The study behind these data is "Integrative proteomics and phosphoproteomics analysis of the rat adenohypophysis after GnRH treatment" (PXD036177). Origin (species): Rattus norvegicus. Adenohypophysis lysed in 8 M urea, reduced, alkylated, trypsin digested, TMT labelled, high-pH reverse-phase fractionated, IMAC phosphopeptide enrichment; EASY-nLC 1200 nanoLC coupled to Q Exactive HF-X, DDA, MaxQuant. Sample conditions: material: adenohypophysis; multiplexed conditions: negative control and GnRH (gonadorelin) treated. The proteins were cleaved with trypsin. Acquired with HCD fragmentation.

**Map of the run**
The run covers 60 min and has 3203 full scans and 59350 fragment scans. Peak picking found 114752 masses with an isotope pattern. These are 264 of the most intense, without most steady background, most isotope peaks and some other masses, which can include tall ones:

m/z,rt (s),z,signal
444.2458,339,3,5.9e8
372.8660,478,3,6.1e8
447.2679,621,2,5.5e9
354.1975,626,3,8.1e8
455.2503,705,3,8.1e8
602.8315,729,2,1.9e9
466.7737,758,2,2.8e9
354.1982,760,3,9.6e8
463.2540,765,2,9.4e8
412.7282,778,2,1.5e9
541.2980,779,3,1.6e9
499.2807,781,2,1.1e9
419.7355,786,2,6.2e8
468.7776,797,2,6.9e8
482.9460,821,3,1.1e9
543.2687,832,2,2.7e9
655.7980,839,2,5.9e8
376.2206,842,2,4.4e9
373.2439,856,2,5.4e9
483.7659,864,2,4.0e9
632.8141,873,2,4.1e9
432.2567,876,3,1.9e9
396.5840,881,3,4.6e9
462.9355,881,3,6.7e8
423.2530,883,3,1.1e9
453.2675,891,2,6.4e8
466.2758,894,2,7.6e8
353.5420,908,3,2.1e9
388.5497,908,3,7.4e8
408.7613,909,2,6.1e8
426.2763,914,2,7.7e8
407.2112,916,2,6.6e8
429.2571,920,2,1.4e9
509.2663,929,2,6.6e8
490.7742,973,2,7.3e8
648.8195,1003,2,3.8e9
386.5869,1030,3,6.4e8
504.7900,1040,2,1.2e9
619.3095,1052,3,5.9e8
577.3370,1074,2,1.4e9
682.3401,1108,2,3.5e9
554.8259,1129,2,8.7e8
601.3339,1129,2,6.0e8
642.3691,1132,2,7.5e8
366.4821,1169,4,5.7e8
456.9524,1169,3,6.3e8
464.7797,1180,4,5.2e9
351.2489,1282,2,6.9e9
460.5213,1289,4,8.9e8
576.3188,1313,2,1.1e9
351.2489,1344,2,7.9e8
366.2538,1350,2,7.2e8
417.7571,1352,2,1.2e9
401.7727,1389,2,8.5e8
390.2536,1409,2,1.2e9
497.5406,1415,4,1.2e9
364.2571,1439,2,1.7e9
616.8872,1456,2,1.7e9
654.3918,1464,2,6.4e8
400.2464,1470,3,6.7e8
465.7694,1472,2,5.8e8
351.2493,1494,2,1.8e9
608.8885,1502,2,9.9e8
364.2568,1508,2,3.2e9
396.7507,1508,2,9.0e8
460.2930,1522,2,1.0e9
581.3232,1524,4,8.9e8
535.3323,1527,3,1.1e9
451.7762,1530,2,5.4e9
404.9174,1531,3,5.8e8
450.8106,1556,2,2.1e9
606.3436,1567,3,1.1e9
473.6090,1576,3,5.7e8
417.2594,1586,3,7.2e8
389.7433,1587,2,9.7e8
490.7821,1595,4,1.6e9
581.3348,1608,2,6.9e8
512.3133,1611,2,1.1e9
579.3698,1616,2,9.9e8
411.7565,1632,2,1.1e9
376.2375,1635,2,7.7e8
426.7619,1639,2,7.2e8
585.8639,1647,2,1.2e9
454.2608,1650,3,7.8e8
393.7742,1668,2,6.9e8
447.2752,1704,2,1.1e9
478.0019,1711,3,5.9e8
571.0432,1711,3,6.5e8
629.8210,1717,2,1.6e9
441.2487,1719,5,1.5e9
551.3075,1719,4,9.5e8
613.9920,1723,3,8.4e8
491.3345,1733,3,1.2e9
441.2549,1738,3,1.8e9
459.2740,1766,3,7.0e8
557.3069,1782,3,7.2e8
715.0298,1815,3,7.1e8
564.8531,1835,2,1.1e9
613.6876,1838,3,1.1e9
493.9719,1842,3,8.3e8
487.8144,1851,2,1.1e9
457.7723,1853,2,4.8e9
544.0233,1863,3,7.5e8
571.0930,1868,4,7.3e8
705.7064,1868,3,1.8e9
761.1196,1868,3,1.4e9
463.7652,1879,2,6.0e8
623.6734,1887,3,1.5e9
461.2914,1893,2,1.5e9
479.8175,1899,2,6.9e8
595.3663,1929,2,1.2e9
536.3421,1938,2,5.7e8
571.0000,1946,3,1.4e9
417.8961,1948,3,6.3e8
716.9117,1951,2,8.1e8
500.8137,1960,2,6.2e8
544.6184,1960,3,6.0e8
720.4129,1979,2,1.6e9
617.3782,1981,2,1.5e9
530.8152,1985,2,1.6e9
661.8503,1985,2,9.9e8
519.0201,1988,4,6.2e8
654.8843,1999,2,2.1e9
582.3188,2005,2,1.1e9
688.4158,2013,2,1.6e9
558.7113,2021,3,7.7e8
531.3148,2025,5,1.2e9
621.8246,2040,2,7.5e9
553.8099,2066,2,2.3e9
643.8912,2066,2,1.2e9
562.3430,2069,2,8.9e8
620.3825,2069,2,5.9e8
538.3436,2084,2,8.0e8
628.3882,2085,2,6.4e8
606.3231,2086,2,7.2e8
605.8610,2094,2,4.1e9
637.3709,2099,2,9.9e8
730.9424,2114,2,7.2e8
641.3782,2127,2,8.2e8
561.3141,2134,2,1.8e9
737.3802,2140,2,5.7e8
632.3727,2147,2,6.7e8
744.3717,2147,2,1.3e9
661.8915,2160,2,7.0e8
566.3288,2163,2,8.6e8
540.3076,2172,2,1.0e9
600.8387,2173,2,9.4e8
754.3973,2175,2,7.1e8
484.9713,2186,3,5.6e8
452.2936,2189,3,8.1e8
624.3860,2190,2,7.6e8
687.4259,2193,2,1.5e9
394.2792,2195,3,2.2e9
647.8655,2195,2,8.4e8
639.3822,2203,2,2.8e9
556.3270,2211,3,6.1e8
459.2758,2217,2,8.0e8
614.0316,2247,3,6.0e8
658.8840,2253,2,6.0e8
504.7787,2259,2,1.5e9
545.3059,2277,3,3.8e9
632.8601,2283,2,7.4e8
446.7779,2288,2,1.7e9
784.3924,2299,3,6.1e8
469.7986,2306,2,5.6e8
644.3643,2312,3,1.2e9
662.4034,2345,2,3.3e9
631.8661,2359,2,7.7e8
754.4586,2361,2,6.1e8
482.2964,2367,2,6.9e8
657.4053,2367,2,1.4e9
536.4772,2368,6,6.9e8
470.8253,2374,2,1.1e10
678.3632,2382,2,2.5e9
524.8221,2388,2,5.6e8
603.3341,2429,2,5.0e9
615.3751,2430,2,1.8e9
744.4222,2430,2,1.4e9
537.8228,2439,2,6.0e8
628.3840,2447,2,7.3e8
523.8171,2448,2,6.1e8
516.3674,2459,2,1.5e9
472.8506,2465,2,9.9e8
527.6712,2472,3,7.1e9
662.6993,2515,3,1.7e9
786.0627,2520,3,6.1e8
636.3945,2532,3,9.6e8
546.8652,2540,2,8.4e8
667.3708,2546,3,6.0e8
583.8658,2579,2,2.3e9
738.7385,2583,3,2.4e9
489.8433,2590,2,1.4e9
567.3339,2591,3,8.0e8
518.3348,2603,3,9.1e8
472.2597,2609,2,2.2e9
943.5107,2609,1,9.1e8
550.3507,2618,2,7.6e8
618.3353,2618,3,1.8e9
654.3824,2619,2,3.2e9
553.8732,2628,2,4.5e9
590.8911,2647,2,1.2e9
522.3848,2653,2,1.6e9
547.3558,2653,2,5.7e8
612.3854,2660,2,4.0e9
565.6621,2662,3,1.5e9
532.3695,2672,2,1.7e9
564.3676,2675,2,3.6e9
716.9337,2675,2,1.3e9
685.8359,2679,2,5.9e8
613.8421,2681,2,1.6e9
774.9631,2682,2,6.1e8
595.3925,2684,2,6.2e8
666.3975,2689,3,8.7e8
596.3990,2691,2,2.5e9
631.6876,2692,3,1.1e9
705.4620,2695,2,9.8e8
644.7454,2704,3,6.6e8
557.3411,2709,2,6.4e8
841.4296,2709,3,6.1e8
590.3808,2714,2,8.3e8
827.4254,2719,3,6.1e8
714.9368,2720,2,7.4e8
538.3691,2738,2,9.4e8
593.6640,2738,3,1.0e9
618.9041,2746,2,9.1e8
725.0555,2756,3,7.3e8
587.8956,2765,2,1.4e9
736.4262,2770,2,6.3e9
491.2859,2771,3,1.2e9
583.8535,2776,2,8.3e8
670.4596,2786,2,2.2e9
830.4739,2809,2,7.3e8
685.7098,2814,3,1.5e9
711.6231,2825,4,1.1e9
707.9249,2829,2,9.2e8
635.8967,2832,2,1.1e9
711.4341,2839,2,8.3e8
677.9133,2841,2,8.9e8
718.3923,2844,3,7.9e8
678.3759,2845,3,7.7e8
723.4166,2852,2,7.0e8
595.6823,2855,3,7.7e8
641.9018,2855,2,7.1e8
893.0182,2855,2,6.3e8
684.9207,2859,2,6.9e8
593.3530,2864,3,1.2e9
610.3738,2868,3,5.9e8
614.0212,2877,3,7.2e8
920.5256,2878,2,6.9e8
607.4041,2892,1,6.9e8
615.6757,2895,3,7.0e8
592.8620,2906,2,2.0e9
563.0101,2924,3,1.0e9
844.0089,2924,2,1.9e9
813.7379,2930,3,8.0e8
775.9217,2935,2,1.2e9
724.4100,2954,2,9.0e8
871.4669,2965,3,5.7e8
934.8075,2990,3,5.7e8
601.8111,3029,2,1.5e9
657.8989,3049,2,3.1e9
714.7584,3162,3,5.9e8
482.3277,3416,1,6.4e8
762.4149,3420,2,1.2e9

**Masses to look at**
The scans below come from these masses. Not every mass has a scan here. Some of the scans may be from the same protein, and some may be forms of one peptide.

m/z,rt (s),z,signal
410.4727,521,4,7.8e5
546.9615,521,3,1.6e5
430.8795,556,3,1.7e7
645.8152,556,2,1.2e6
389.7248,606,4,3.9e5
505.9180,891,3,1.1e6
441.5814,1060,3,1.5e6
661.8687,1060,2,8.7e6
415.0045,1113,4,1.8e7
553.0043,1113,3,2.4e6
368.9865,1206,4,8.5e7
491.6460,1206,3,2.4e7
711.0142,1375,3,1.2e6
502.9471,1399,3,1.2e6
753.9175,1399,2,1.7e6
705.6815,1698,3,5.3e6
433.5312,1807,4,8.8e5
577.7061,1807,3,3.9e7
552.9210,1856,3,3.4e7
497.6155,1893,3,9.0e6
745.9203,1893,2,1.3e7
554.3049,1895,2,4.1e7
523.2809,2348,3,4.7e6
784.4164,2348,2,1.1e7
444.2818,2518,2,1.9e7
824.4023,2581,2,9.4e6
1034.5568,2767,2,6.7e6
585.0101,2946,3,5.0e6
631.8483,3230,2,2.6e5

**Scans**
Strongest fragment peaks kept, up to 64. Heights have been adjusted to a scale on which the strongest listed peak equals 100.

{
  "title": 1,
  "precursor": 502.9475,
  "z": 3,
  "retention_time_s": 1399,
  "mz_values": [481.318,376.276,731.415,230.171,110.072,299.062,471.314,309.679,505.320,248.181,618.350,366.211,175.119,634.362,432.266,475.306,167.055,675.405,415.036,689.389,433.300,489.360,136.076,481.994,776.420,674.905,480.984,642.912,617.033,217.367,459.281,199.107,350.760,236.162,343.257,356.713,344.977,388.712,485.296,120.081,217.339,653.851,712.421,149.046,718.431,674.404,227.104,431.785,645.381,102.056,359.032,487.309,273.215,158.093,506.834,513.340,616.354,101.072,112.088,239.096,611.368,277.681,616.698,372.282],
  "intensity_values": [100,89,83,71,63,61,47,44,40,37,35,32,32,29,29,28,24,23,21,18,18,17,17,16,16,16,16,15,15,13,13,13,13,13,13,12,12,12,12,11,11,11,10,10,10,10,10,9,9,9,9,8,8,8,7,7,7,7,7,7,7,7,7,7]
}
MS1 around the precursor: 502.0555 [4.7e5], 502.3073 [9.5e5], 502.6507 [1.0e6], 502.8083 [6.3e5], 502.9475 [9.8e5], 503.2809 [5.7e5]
Peak assignments:
mz,ion
376.276,y1+
505.320,y2+
634.362,y3+
731.415,y4+
366.211,y4++
343.257,b1+
471.314,b2+
618.350,b3+
689.389,b4+
776.420,b5+
487.309,y2-H2O+
616.354,y3-H2O+
712.421,b5-CH4SO+
101.072,imm(Q)
102.056,imm(E)
230.171,tag ion
Plausible peptides:
#1 [TMT6plex]-LQM[Oxidation]ASPEEK[TMT6plex]	99%
From: PCI domain-containing protein 2 (Pcid2, A0A8I5ZTF8)

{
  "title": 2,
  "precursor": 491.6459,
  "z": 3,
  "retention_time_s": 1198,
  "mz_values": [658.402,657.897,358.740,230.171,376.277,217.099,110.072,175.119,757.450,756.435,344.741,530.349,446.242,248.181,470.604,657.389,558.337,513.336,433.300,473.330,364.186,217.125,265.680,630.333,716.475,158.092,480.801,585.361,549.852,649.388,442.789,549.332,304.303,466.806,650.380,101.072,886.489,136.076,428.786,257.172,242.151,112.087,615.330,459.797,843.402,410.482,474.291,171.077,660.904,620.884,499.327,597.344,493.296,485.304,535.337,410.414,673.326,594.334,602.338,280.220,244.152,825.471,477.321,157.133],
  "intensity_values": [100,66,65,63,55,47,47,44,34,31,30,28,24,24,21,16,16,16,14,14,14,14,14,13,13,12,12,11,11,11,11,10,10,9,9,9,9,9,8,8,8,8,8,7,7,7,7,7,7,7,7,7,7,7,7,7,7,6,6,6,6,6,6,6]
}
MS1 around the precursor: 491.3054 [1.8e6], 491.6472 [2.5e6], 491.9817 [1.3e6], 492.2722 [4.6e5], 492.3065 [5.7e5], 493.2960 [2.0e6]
Peak assignments:
mz,ion
175.119,y1+
756.435,y8+
716.475,b2+
358.740,b2++
442.789,b4++
499.327,b5++
549.852,b6++
585.361,b7++
620.884,b8++
649.388,b9++
158.092,y1-NH3+
485.304,precursor-H2O+++
112.087,imm(R-NH3)
230.171,tag ion
Plausible peptides:
#1 [TMT6plex]-K[TMT6plex]EPALTAAGR selected as M+1	90%
From: Interferon regulatory factor 2 binding protein 2 (Irf2bp2, A0A8I5ZR43)

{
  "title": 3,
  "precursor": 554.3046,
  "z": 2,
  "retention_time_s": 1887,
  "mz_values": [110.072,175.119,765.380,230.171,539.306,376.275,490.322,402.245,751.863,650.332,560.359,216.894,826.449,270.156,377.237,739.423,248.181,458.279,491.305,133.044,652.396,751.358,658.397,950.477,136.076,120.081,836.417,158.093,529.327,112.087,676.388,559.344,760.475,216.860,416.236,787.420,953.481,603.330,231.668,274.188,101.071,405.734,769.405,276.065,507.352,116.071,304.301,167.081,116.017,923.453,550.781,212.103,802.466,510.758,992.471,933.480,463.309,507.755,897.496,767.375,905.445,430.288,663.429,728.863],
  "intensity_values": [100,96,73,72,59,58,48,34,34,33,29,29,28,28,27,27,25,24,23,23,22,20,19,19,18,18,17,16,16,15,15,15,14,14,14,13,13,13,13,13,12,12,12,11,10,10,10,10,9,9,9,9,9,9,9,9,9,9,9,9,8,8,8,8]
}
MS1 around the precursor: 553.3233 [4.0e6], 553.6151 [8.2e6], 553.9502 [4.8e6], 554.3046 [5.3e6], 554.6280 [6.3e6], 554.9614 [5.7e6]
Peak assignments:
mz,ion
175.119,y1+
650.332,y5+
458.279,b2+
529.327,b3+
676.388,b4+
933.480,b6+
158.093,y1-NH3+
787.420,b5-NH3+
430.288,a2+
101.071,imm(Q)
112.087,imm(R-NH3)
120.081,imm(F)
230.171,tag ion
Plausible peptides:
#1 [TMT6plex]-LDAFQER	85%
From: Scaffold attachment factor B2 (Safb2, A0A8I6AJV7)

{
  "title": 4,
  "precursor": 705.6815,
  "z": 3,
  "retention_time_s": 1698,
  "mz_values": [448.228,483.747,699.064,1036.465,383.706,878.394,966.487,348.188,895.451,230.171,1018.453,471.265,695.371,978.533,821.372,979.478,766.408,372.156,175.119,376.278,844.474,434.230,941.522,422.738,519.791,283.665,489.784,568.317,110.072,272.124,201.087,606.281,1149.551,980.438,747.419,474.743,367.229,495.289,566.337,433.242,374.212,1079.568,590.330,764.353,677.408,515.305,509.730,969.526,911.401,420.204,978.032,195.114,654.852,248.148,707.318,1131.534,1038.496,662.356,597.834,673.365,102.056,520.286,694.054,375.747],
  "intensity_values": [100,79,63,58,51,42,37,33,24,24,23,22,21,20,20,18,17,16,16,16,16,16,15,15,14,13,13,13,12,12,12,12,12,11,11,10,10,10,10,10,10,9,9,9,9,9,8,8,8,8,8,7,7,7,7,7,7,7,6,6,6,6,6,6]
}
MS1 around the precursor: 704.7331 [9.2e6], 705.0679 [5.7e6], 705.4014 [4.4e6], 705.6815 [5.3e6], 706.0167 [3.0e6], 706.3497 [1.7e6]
Peak assignments:
mz,ion
175.119,y1+
420.204,y3+
606.281,y4+
764.353,y6+
821.372,y7+
878.394,y8+
1036.465,y10+
1149.551,y11+
367.229,b1+
495.289,b2+
248.148,b2++
283.665,b3++
695.371,b4+
348.188,b4++
766.408,b5+
383.706,b5++
895.451,b6+
448.228,b6++
966.487,b7+
483.747,b7++
1079.568,b8+
1018.453,y10-H2O+
509.730,y10-H2O++
1131.534,y11-H2O+
474.743,b7-H2O++
201.087,internal AE
272.124,internal AEA
102.056,imm(E)
110.072,imm(H)
230.171,tag ion
Plausible peptides:
#1 [TMT6plex]-HQAEAEALGTGGGTWMNR	99%
From: Scaffold attachment factor B2 (Safb2, A0A8I6AJV7)

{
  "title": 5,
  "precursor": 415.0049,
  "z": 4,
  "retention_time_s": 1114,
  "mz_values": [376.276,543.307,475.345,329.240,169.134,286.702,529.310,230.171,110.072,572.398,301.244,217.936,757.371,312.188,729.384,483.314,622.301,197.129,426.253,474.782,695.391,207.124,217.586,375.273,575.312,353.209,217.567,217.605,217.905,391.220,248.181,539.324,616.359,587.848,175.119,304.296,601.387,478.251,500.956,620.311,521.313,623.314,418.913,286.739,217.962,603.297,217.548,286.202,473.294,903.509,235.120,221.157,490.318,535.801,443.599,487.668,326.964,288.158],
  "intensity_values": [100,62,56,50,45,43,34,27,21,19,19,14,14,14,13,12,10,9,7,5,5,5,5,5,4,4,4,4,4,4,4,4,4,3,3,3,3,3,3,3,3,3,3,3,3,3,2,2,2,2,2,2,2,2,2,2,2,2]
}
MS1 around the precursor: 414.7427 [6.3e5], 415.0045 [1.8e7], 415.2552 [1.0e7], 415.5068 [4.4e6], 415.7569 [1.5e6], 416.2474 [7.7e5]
Peak assignments:
mz,ion
376.276,y1+
475.345,y2+
572.398,y3+
286.702,y3++
539.324,y7++
587.848,y8++
616.359,y9++
443.599,y10+++
329.240,b1+
483.314,b3+
695.391,b5+
426.253,b6++
474.782,b7++
543.307,b8++
473.294,y6-NH3++
301.244,a1+
169.134,internal PV-CO
197.129,internal PV
207.124,internal PH-CO
235.120,internal PH
391.220,internal RPH
603.297,internal PDRPH
110.072,imm(H)
230.171,tag ion
Plausible peptides:
#1 [TMT6plex]-VPGPDRPHPVK[TMT6plex]	99%
From: Scaffold attachment factor B2 (Safb2, A0A8I6AJV7)

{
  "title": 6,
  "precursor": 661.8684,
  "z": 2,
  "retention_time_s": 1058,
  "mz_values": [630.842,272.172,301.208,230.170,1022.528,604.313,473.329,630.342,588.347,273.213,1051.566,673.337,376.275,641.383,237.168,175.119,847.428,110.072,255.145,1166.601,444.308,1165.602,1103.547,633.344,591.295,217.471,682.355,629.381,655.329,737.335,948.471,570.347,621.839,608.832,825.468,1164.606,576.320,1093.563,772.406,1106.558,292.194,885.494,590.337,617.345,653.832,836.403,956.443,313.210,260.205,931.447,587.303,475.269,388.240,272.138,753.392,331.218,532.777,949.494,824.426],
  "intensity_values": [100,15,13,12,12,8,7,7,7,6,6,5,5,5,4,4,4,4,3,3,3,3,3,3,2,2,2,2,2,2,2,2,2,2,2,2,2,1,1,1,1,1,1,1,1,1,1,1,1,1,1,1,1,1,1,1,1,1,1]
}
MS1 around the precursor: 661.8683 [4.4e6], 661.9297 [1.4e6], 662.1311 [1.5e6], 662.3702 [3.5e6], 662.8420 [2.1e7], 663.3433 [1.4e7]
Peak assignments:
mz,ion
175.119,y1+
272.172,y2+
682.355,y6+
753.392,y7+
824.426,y8+
1022.528,y10+
301.208,b1+
570.347,b4+
641.383,b5+
825.468,b7+
1051.566,b9+
255.145,y2-NH3+
273.213,a1+
230.170,tag ion
Plausible peptides:
#1 [TMT6plex]-APTAAPSPEPR	99%
From: Scaffold attachment factor B2 (Safb2, A0A8I6AJV7)
Apparently also in the isolation window: [TMT6plex]-M[Oxidation]TSGDVLSNR, charge 2, m/z 662.84; its peaks: y5+ 588.347, b5+ 737.335, b6+ 836.403, y8+ 847.428, y9+ 948.471, b7+ 949.494

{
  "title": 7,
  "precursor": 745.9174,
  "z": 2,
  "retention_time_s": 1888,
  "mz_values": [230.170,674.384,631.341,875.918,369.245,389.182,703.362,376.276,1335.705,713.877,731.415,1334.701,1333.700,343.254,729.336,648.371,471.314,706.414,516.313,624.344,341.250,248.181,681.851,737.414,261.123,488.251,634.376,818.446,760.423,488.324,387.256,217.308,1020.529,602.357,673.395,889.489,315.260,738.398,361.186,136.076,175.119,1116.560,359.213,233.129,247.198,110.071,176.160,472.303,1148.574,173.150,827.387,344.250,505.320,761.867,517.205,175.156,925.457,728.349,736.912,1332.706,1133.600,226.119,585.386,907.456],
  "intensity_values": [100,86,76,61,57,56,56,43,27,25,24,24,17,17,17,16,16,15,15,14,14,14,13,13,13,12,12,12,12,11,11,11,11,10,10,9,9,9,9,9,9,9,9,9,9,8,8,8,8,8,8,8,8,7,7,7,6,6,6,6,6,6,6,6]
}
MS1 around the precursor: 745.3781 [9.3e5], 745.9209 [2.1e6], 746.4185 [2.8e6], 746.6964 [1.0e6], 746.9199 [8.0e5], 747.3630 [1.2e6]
Against scan 1, the neutral mass is about 16.00 Da lighter. The peaks in common include scan 1's b1+, b2+, y1+, y2+ and y4+. Moved by the same mass: scan 1's b3+ to 602.357, b4+ to 673.395, b5+ to 760.423.
Peak assignments:
mz,ion
376.276,y1+
505.320,y2+
731.415,y4+
818.446,y5+
889.489,y6+
1020.529,y7+
1148.574,y8+
343.254,b1+
471.314,b2+
602.357,b3+
673.395,b4+
760.423,b5+
315.260,a1+
736.912,precursor-H2O++
737.414,precursor-NH3++
230.170,tag ion
Plausible peptides:
#1 [TMT6plex]-LQMASPEEK[TMT6plex]	99%
From: PCI domain-containing protein 2 (Pcid2, A0A8I5ZTF8)

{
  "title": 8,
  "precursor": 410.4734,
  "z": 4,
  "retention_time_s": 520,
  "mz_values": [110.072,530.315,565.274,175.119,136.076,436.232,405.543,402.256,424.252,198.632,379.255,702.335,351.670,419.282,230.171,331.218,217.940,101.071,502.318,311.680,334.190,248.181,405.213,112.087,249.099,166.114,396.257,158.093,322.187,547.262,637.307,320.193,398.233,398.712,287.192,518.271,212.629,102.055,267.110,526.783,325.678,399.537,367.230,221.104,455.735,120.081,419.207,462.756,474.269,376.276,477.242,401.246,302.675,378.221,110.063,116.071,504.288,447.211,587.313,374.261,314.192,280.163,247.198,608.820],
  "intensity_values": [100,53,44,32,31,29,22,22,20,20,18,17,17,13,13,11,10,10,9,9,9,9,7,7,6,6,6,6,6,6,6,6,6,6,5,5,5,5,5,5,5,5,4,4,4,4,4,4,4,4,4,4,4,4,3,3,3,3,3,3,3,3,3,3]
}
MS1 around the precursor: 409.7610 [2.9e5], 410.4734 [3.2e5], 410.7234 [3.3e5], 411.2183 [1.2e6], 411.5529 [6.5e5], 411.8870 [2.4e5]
Peak assignments:
mz,ion
175.119,y1+
331.218,y2+
166.114,y2++
398.233,y6++
462.756,y7++
526.783,y8++
287.192,b1+
424.252,b2+
212.629,b2++
587.313,b3+
158.093,y1-NH3+
314.192,y2-NH3+
518.271,y8-NH3++
396.257,a2+
101.071,imm(Q)
102.055,imm(E)
110.072,imm(H)
112.087,imm(R-NH3)
136.076,imm(Y)
230.171,tag ion
Plausible peptides:
#1 [TMT6plex]-GHYQEHVIDRR	99%
From: Scaffold attachment factor B2 (Safb2, A0A8I6AJV7)

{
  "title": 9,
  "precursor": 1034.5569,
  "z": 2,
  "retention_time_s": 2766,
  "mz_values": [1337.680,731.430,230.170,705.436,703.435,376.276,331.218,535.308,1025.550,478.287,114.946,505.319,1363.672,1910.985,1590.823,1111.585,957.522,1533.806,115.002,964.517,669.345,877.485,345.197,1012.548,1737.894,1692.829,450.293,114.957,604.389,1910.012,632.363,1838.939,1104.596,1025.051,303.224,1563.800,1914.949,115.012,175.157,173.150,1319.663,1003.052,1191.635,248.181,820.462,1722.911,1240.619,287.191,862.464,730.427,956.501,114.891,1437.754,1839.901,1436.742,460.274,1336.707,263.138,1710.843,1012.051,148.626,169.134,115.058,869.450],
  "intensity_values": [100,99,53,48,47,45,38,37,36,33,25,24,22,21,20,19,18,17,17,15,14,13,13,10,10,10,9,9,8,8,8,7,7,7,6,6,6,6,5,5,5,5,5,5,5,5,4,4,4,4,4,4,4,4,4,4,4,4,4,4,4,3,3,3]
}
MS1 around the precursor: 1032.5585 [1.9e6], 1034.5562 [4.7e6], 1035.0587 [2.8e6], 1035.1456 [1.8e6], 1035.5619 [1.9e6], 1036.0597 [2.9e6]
Peak assignments:
mz,ion
376.276,y1+
505.319,y2+
604.389,y3+
705.436,y4+
820.462,y5+
877.485,y6+
964.517,y7+
1111.585,y8+
1240.619,y9+
1337.680,y10+
669.345,y10++
1436.742,y11+
1533.806,y12+
1590.823,y13+
1737.894,y14+
869.450,y14++
331.218,b1+
478.287,b2+
535.308,b3+
632.363,b4+
731.430,b5+
957.522,b7+
1104.596,b8+
1191.635,b9+
1363.672,b11+
1563.800,b13+
1692.829,b14+
1319.663,y10-H2O+
460.274,b2-H2O+
303.224,a1+
450.293,a2+
703.435,a5+
1025.550,precursor-H2O++
230.170,tag ion
1437.754,y11+ M+1
Plausible peptides:
#1 [TMT6plex]-TFGPVPEFSGDTVEK[TMT6plex]	99%
From: Lambda-crystallin homolog (Cryl1, Q811X6)

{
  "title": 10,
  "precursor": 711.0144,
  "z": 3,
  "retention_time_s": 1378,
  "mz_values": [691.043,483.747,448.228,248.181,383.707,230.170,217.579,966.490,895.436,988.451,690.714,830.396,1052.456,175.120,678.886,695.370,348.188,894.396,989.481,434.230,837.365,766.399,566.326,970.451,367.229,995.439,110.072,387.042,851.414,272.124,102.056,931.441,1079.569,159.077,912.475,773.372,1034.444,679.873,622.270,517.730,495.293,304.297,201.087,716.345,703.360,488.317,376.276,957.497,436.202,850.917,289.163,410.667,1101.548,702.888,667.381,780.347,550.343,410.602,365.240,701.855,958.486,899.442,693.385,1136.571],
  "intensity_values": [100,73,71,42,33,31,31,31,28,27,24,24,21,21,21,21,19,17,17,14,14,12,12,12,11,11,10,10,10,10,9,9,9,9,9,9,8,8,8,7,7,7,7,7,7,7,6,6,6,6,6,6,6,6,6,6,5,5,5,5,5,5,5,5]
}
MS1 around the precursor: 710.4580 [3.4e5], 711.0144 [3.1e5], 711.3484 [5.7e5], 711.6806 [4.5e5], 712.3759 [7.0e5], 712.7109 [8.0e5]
Against scan 4, this peptide measures about 16.00 Da heavier. The peaks in common include scan 4's b5+, b5++, b6+, b6++, b7+, b7++, b8+ and y1+. Moved by the same mass: that scan's y3+ to 436.202, y4+ to 622.270, y6+ to 780.347, y7+ to 837.365, y8+ to 894.396.
Peak assignments:
mz,ion
175.120,y1+
289.163,y2+
436.202,y3+
622.270,y4+
780.347,y6+
837.365,y7+
894.396,y8+
995.439,y9+
1052.456,y10+
367.229,b1+
495.293,b2+
566.326,b3+
695.370,b4+
348.188,b4++
766.399,b5+
383.707,b5++
895.436,b6+
448.228,b6++
966.490,b7+
483.747,b7++
1079.569,b8+
716.345,y6-CH4SO+
773.372,y7-CH4SO+
830.396,y8-CH4SO+
931.441,y9-CH4SO+
1034.444,y10-H2O+
517.730,y10-H2O++
1101.548,y11-CH4SO+
970.451,b17-NH3++
159.077,internal GT
201.087,internal AE
272.124,internal AEA
102.056,imm(E)
110.072,imm(H)
230.170,tag ion
Plausible peptides:
#1 [TMT6plex]-HQAEAEALGTGGGTWM[Oxidation]NR	99%
From: Scaffold attachment factor B2 (Safb2, A0A8I6AJV7)

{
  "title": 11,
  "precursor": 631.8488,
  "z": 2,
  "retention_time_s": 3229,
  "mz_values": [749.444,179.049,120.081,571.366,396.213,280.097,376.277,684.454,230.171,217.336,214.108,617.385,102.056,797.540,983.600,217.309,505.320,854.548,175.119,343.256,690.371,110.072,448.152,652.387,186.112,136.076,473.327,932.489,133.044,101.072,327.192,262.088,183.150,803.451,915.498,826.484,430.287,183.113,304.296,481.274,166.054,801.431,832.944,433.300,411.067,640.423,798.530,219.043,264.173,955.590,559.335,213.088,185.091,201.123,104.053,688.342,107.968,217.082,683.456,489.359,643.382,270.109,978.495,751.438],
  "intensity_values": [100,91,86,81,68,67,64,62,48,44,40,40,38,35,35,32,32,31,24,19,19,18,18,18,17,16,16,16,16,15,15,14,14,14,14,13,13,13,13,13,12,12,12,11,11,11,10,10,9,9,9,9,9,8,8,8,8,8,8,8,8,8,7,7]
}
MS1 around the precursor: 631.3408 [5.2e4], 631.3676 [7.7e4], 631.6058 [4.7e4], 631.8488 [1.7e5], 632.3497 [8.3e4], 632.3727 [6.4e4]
Peak assignments:
mz,ion
179.049,y1+
280.097,y2+
343.256,b1+
571.366,b3+
684.454,b4+
797.540,b5+
983.600,b7+
262.088,y2-H2O+
448.152,y4-H2O+
102.056,imm(E)
133.044,imm(C(cam))
230.171,tag ion
Plausible peptides:
#1 [TMT6plex]-ILDILGETC[Carbamidomethyl]	99%
From: Scaffold attachment factor B2 (Safb2, A0A8I6AJV7)

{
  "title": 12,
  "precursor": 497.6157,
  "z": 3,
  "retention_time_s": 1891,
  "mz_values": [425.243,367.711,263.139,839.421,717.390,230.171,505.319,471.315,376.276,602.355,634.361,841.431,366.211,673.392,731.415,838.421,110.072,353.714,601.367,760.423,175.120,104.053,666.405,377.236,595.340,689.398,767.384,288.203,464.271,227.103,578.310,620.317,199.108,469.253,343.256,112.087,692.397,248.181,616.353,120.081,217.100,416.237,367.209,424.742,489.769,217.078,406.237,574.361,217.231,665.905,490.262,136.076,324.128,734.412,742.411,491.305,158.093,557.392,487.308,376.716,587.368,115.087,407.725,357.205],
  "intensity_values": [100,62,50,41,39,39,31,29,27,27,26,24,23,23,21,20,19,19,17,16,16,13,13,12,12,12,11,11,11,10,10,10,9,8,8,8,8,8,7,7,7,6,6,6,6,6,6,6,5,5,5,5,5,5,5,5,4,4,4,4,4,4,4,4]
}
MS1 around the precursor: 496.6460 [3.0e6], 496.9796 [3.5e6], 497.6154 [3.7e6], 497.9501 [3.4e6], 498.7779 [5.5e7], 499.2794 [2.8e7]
Same neutral mass as scan 7, at another charge and at about the same time. Shared peaks include scan 7's b1+, b2+, b3+, b4+, b5+, y1+, y2+ and y4+.
Peak assignments:
mz,ion
376.276,y1+
505.319,y2+
634.361,y3+
731.415,y4+
366.211,y4++
343.256,b1+
471.315,b2+
602.355,b3+
673.392,b4+
760.423,b5+
487.308,y2-H2O+
616.353,y3-H2O+
357.205,y4-H2O++
742.411,b5-H2O+
574.361,a3+
104.053,imm(M)
230.171,tag ion
Plausible peptides:
#1 [TMT6plex]-LQMASPEEK[TMT6plex]	99%
From: PCI domain-containing protein 2 (Pcid2, A0A8I5ZTF8)

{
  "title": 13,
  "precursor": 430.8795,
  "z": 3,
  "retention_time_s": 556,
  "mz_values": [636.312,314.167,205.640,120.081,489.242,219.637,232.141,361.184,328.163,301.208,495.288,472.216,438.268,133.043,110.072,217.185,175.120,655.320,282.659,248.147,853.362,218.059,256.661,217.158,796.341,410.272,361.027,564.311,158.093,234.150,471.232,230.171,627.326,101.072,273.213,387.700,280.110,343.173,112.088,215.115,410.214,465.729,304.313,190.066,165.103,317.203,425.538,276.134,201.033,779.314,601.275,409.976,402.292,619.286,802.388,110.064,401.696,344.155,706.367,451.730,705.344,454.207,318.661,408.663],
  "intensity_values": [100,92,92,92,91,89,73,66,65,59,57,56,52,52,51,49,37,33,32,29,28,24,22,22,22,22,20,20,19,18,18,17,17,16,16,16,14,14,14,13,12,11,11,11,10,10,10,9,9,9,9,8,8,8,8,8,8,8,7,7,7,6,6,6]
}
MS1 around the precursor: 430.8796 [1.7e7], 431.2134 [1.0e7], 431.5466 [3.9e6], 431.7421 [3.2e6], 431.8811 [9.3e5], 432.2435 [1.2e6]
Peak assignments:
mz,ion
175.120,y1+
232.141,y2+
361.184,y3+
489.242,y4+
636.312,y5+
318.661,y5++
796.341,y6+
853.362,y7+
301.208,b1+
438.268,b2+
219.637,b2++
495.288,b3+
248.147,b3++
655.320,b4+
328.163,b4++
802.388,b5+
401.696,b5++
465.729,b6++
158.093,y1-NH3+
215.115,y2-NH3+
343.173,y3-H2O+
344.155,y3-NH3+
471.232,y4-H2O+
472.216,y4-NH3+
619.286,y5-NH3+
779.314,y6-NH3+
273.213,a1+
410.272,a2+
627.326,a4+
190.066,internal GC[Carbamidomethyl]-CO
218.059,internal GC[Carbamidomethyl]
276.134,internal FQ
101.072,imm(Q)
110.072,imm(H)
112.088,imm(R-NH3)
120.081,imm(F)
133.043,imm(C(cam))
230.171,tag ion
Plausible peptides:
#1 [TMT6plex]-AHGC[Carbamidomethyl]FQEGR	99%
From: Interferon regulatory factor 2 binding protein 2 (Irf2bp2, A0A8I5ZR43)

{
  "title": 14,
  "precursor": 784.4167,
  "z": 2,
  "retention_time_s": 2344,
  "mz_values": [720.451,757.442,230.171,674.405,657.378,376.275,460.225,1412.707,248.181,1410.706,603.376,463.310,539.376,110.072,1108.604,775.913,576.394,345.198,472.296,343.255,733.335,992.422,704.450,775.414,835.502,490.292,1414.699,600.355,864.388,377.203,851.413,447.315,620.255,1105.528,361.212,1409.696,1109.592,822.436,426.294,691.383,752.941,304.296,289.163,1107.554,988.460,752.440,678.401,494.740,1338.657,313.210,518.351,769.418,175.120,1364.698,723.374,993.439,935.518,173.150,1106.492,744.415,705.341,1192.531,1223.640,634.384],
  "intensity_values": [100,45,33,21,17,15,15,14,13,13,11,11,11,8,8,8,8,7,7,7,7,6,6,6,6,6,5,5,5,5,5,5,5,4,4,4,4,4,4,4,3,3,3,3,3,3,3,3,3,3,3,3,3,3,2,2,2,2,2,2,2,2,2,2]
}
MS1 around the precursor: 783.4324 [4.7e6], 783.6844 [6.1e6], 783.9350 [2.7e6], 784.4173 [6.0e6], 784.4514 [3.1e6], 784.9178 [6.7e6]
Peak assignments:
mz,ion
376.275,y1+
463.310,y2+
576.394,y3+
704.450,y4+
835.502,y5+
1108.604,y7+
1223.640,y8+
345.198,b1+
460.225,b2+
620.255,b3+
733.335,b4+
864.388,b5+
992.422,b6+
1105.528,b7+
705.341,a4+
775.414,precursor-H2O++
775.913,precursor-NH3++
230.171,tag ion
Plausible peptides:
#1 [TMT6plex]-DDC[Carbamidomethyl]LMQLSK[TMT6plex]	99%
From: Lambda-crystallin homolog (Cryl1, Q811X6)
Apparently also in the isolation window: [TMT6plex]-FSVC[Carbamidomethyl]VLGDQQHC[Carbamidomethyl]DEAK[TMT6plex], charge 3, m/z 784.39; its peaks: y2+ 447.315, y4+ 691.383, b4+ 723.374, b5+ 822.436, y5+ 851.413, b6+ 935.518

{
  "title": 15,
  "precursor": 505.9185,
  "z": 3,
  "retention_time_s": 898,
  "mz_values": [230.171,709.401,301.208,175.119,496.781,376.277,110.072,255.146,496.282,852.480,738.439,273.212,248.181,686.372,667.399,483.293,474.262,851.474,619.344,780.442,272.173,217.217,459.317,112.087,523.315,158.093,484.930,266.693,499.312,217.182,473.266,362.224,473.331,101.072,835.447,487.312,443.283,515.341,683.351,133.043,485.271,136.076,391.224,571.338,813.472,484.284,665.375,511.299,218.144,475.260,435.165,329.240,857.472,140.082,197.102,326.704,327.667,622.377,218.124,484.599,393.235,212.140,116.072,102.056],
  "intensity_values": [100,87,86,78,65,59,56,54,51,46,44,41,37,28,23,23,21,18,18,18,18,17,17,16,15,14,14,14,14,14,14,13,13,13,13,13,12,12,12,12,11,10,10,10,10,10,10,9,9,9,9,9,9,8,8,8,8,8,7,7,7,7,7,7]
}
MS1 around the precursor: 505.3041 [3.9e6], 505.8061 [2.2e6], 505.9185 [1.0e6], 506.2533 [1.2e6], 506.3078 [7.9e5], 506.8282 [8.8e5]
Peak assignments:
mz,ion
376.277,y1+
523.315,y2+
683.351,y3+
329.240,b1+
443.283,b2+
571.338,b3+
686.372,b4+
459.317,y2-CH4SO+
619.344,y3-CH4SO+
101.072,imm(Q)
133.043,imm(C(cam))
230.171,tag ion
Plausible peptides:
#1 [TMT6plex]-VNQDM[Oxidation]C[Carbamidomethyl]M[Oxidation]K[TMT6plex]	90%
From: Lambda-crystallin homolog (Cryl1, Q811X6)

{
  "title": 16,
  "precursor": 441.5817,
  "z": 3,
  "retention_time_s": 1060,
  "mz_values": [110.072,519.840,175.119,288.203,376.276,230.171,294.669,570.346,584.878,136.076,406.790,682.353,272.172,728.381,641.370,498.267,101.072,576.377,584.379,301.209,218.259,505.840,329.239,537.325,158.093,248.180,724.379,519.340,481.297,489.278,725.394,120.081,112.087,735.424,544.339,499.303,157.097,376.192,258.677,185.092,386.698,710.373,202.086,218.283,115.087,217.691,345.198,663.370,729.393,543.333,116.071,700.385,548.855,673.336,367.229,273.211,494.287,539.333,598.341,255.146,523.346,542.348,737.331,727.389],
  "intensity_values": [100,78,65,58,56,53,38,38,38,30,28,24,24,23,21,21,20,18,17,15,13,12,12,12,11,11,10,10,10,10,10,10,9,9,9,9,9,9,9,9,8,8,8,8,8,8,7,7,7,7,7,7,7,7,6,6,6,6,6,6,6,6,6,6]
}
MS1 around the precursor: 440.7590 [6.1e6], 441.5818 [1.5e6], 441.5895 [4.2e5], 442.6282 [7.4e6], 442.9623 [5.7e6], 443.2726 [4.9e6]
The same neutral mass as scan 6, at another charge and at about the same time. The peaks in common include scan 6's b1+, b4+, y1+, y2+ and y6+.
Peak assignments:
mz,ion
175.119,y1+
272.172,y2+
498.267,y4+
682.353,y6+
301.209,b1+
499.303,b3+
570.346,b4+
158.093,y1-NH3+
255.146,y2-NH3+
481.297,b3-H2O+
273.211,a1+
542.348,a4+
112.087,imm(R-NH3)
230.171,tag ion
Plausible peptides:
#1 [TMT6plex]-APTAAPSPEPR	99%
From: Scaffold attachment factor B2 (Safb2, A0A8I6AJV7)

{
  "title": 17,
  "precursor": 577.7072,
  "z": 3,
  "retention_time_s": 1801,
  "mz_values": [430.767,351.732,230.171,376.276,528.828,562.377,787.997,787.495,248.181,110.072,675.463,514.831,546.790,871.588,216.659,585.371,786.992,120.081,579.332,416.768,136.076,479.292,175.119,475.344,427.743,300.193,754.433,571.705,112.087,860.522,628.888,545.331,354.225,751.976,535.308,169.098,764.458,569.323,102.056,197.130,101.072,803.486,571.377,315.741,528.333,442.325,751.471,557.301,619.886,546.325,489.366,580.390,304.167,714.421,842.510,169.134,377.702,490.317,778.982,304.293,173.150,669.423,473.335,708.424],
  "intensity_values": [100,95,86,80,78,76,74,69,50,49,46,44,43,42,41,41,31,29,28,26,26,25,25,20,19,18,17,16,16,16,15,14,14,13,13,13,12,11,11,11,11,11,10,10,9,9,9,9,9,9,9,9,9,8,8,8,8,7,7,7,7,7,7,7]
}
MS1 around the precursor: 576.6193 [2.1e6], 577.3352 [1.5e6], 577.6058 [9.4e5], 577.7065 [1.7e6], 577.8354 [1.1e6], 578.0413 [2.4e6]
Peak assignments:
mz,ion
376.276,y1+
475.344,y2+
562.377,y3+
675.463,y4+
871.588,y6+
860.522,b4+
430.767,b4++
479.292,b5++
528.828,b6++
585.371,b7++
628.888,b8++
842.510,b4-H2O+
619.886,b8-H2O++
669.423,b9-H2O++
571.705,precursor-H2O+++
300.193,internal VIS
102.056,imm(E)
230.171,tag ion
Plausible peptides:
#1 [TMT6plex]-SK[TMT6plex]GEPVISVK[TMT6plex]	99%
From: Scaffold attachment factor B2 (Safb2, A0A8I6AJV7)

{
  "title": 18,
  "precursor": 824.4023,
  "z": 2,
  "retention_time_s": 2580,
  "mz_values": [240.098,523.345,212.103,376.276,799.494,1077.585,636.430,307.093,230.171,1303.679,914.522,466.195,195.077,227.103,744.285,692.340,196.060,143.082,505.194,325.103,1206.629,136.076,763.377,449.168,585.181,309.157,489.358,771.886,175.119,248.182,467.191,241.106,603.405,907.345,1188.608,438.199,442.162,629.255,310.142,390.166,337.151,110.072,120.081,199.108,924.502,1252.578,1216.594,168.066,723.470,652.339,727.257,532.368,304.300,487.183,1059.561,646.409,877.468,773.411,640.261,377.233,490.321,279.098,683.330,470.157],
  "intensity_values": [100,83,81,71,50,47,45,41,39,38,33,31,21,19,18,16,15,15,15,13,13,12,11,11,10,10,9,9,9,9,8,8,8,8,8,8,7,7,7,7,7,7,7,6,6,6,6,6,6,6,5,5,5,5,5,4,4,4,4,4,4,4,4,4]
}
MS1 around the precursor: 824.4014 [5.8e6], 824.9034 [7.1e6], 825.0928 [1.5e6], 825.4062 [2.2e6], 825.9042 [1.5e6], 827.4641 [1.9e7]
Peak assignments: no assignments
Plausible peptides: no peptide assigned

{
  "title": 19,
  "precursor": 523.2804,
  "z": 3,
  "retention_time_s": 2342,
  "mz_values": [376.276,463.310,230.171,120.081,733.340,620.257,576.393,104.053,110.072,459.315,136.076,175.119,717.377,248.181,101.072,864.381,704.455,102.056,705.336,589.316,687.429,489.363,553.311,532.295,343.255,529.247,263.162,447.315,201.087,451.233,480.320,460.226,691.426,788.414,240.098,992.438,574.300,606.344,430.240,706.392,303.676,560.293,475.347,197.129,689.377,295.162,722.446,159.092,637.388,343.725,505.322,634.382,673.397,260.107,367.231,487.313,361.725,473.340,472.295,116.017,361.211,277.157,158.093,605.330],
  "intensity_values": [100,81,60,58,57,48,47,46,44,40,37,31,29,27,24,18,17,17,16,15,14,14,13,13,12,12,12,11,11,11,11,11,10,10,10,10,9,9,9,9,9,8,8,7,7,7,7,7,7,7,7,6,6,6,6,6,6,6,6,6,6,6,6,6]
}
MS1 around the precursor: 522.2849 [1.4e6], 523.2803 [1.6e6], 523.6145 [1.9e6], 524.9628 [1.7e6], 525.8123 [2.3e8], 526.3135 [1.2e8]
The same neutral mass as scan 14, at another charge and at about the same time. Recurring here: scan 14's b3+, b4+, b5+, b6+, y1+, y2+, y3+ and y4+.
Peak assignments:
mz,ion
376.276,y1+
463.310,y2+
576.393,y3+
704.455,y4+
460.226,b2+
620.257,b3+
733.340,b4+
864.381,b5+
992.438,b6+
687.429,y4-NH3+
343.725,y4-H2O++
101.072,imm(Q)
104.053,imm(M)
230.171,tag ion
Plausible peptides:
#1 [TMT6plex]-DDC[Carbamidomethyl]LMQLSK[TMT6plex]	99%
From: Lambda-crystallin homolog (Cryl1, Q811X6)

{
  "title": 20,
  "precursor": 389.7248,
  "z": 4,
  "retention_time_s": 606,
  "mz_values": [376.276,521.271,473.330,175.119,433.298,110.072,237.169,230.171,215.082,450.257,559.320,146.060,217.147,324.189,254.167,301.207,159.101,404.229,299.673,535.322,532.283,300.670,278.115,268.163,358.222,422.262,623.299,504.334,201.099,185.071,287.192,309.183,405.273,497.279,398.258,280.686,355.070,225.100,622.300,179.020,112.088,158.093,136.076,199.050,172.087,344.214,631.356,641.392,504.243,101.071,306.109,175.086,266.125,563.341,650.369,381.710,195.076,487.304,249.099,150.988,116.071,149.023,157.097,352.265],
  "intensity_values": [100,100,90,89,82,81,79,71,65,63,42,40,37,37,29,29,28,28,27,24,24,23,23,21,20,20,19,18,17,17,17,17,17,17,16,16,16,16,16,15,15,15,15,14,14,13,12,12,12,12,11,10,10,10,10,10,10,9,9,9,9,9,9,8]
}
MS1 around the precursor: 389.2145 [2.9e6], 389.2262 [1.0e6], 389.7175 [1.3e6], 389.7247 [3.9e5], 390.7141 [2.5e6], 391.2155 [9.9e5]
Peak assignments:
mz,ion
376.276,y1+
504.334,y2+
641.392,y3+
497.279,y6++
287.192,b1+
450.257,b2+
563.341,b3+
650.369,b4+
487.304,y2-NH3+
422.262,a2+
101.071,imm(Q)
110.072,imm(H)
136.076,imm(Y)
230.171,tag ion
Plausible peptides:
#1 [TMT6plex]-GYISHQHQK[TMT6plex]	99%
From: PCI domain-containing protein 2 (Pcid2, A0A8I5ZTF8)

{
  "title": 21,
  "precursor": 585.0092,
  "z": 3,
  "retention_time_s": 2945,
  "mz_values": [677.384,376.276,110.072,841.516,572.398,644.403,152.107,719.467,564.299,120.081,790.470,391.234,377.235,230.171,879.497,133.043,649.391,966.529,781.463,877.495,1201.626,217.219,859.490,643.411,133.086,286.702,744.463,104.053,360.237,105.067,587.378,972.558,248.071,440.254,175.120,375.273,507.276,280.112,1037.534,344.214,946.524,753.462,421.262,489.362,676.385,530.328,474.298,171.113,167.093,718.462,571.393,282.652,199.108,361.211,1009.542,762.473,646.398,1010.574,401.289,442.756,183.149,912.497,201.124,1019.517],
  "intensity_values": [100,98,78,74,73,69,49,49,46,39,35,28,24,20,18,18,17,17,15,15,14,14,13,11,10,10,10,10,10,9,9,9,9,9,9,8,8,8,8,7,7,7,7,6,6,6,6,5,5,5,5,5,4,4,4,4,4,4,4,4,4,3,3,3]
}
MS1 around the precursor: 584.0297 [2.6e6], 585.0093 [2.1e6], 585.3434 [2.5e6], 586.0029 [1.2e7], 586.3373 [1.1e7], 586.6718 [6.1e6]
Peak assignments:
mz,ion
175.120,y1+
401.289,y3+
530.328,y4+
643.411,y5+
744.463,y6+
841.516,y7+
421.262,y7++
972.558,y8+
361.211,b1+
474.298,b2+
587.378,b3+
644.403,b4+
781.463,b5+
391.234,b5++
912.497,b6+
1009.542,b7+
753.462,a5+
104.053,imm(M)
110.072,imm(H)
230.171,tag ion
Plausible peptides:
#1 [TMT6plex]-MLLGHMPTIELLR	99%
From: PCI domain-containing protein 2 (Pcid2, A0A8I5ZTF8)

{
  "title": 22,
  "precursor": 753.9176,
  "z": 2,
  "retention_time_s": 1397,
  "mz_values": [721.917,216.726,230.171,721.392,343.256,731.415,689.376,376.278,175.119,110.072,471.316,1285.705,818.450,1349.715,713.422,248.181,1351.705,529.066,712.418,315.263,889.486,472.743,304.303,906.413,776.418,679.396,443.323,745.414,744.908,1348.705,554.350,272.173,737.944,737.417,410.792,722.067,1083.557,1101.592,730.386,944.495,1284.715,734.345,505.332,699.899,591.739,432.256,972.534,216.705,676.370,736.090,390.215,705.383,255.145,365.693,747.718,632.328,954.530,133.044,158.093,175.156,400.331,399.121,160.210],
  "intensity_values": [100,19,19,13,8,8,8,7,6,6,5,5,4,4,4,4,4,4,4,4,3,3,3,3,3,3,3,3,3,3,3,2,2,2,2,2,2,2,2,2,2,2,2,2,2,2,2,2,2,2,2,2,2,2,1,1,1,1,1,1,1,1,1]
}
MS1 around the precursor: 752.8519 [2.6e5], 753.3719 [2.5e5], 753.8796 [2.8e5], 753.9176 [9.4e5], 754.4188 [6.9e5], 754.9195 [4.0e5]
Same neutral mass as scan 1, at another charge and at about the same time. The peaks in common include scan 1's b1+, b2+, b5+, y1+ and y4+.
Peak assignments:
mz,ion
376.278,y1+
731.415,y4+
818.450,y5+
889.486,y6+
343.256,b1+
471.316,b2+
776.418,b5+
554.350,b3-CH4SO+
712.418,b5-CH4SO+
315.263,a1+
443.323,a2+
721.917,precursor-CH4SO++
744.908,precursor-H2O++
745.414,precursor-NH3++
230.171,tag ion
Plausible peptides:
#1 [TMT6plex]-LQM[Oxidation]ASPEEK[TMT6plex]	99%
From: PCI domain-containing protein 2 (Pcid2, A0A8I5ZTF8)

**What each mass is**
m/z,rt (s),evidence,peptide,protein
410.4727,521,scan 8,[TMT6plex]-GHYQEHVIDRR,Safb2
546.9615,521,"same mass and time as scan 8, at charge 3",[TMT6plex]-GHYQEHVIDRR,Safb2
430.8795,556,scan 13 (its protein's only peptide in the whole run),[TMT6plex]-AHGC[Carbamidomethyl]FQEGR,Irf2bp2 (rests on one peptide)
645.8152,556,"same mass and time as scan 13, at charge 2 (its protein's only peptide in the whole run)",[TMT6plex]-AHGC[Carbamidomethyl]FQEGR,Irf2bp2 (rests on one peptide)
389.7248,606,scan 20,[TMT6plex]-GYISHQHQK[TMT6plex],Pcid2
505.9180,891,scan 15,[TMT6plex]-VNQDM[Oxidation]C[Carbamidomethyl]M[Oxidation]K[TMT6plex],Cryl1
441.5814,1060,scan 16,[TMT6plex]-APTAAPSPEPR,Safb2
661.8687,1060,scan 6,[TMT6plex]-APTAAPSPEPR,Safb2
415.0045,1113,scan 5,[TMT6plex]-VPGPDRPHPVK[TMT6plex],Safb2
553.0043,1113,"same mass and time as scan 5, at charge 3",[TMT6plex]-VPGPDRPHPVK[TMT6plex],Safb2
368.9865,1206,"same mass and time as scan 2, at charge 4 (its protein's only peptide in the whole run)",[TMT6plex]-K[TMT6plex]EPALTAAGR selected as M+1,Irf2bp2 (rests on one peptide)
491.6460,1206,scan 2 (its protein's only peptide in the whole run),[TMT6plex]-K[TMT6plex]EPALTAAGR selected as M+1,Irf2bp2 (rests on one peptide)
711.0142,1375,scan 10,[TMT6plex]-HQAEAEALGTGGGTWM[Oxidation]NR,Safb2
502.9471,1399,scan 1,[TMT6plex]-LQM[Oxidation]ASPEEK[TMT6plex],Pcid2
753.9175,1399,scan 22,[TMT6plex]-LQM[Oxidation]ASPEEK[TMT6plex],Pcid2
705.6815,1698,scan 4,[TMT6plex]-HQAEAEALGTGGGTWMNR,Safb2
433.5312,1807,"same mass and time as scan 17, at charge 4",[TMT6plex]-SK[TMT6plex]GEPVISVK[TMT6plex],Safb2
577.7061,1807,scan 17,[TMT6plex]-SK[TMT6plex]GEPVISVK[TMT6plex],Safb2
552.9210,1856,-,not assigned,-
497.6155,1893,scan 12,[TMT6plex]-LQMASPEEK[TMT6plex],Pcid2
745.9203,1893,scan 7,[TMT6plex]-LQMASPEEK[TMT6plex],Pcid2
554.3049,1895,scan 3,[TMT6plex]-LDAFQER,Safb2
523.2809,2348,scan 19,[TMT6plex]-DDC[Carbamidomethyl]LMQLSK[TMT6plex],Cryl1
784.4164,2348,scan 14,[TMT6plex]-DDC[Carbamidomethyl]LMQLSK[TMT6plex],Cryl1
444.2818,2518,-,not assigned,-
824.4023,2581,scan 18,not assigned,-
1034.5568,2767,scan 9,[TMT6plex]-TFGPVPEFSGDTVEK[TMT6plex],Cryl1
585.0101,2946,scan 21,[TMT6plex]-MLLGHMPTIELLR,Pcid2
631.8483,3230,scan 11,[TMT6plex]-ILDILGETC[Carbamidomethyl],Safb2

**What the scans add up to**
- Scans 1, 7, 12, 20, 21 and 22: 3 peptides of PCI domain-containing protein 2 (Pcid2, A0A8I5ZTF8). These scans cover residues 41-49, 252-264 and 367-375 of its 391 residues.
- Scans 2 and 13: 2 peptides of Interferon regulatory factor 2 binding protein 2 (Irf2bp2, A0A8I5ZR43). These scans cover residues 62-70 and 310-319 of its 571 residues.
- Scans 3, 4, 5, 6, 8, 10, 11, 16 and 17: 7 peptides of Scaffold attachment factor B2 (Safb2, A0A8I6AJV7). These scans cover residues 211-219, 336-353, 382-392, 549-559, 620-629, 695-701 and 818-828 of its 992 residues.
- Scans 9, 14, 15 and 19: 3 peptides of Lambda-crystallin homolog (Cryl1, Q811X6). These scans cover residues 265-287 and 303-311 of its 319 residues.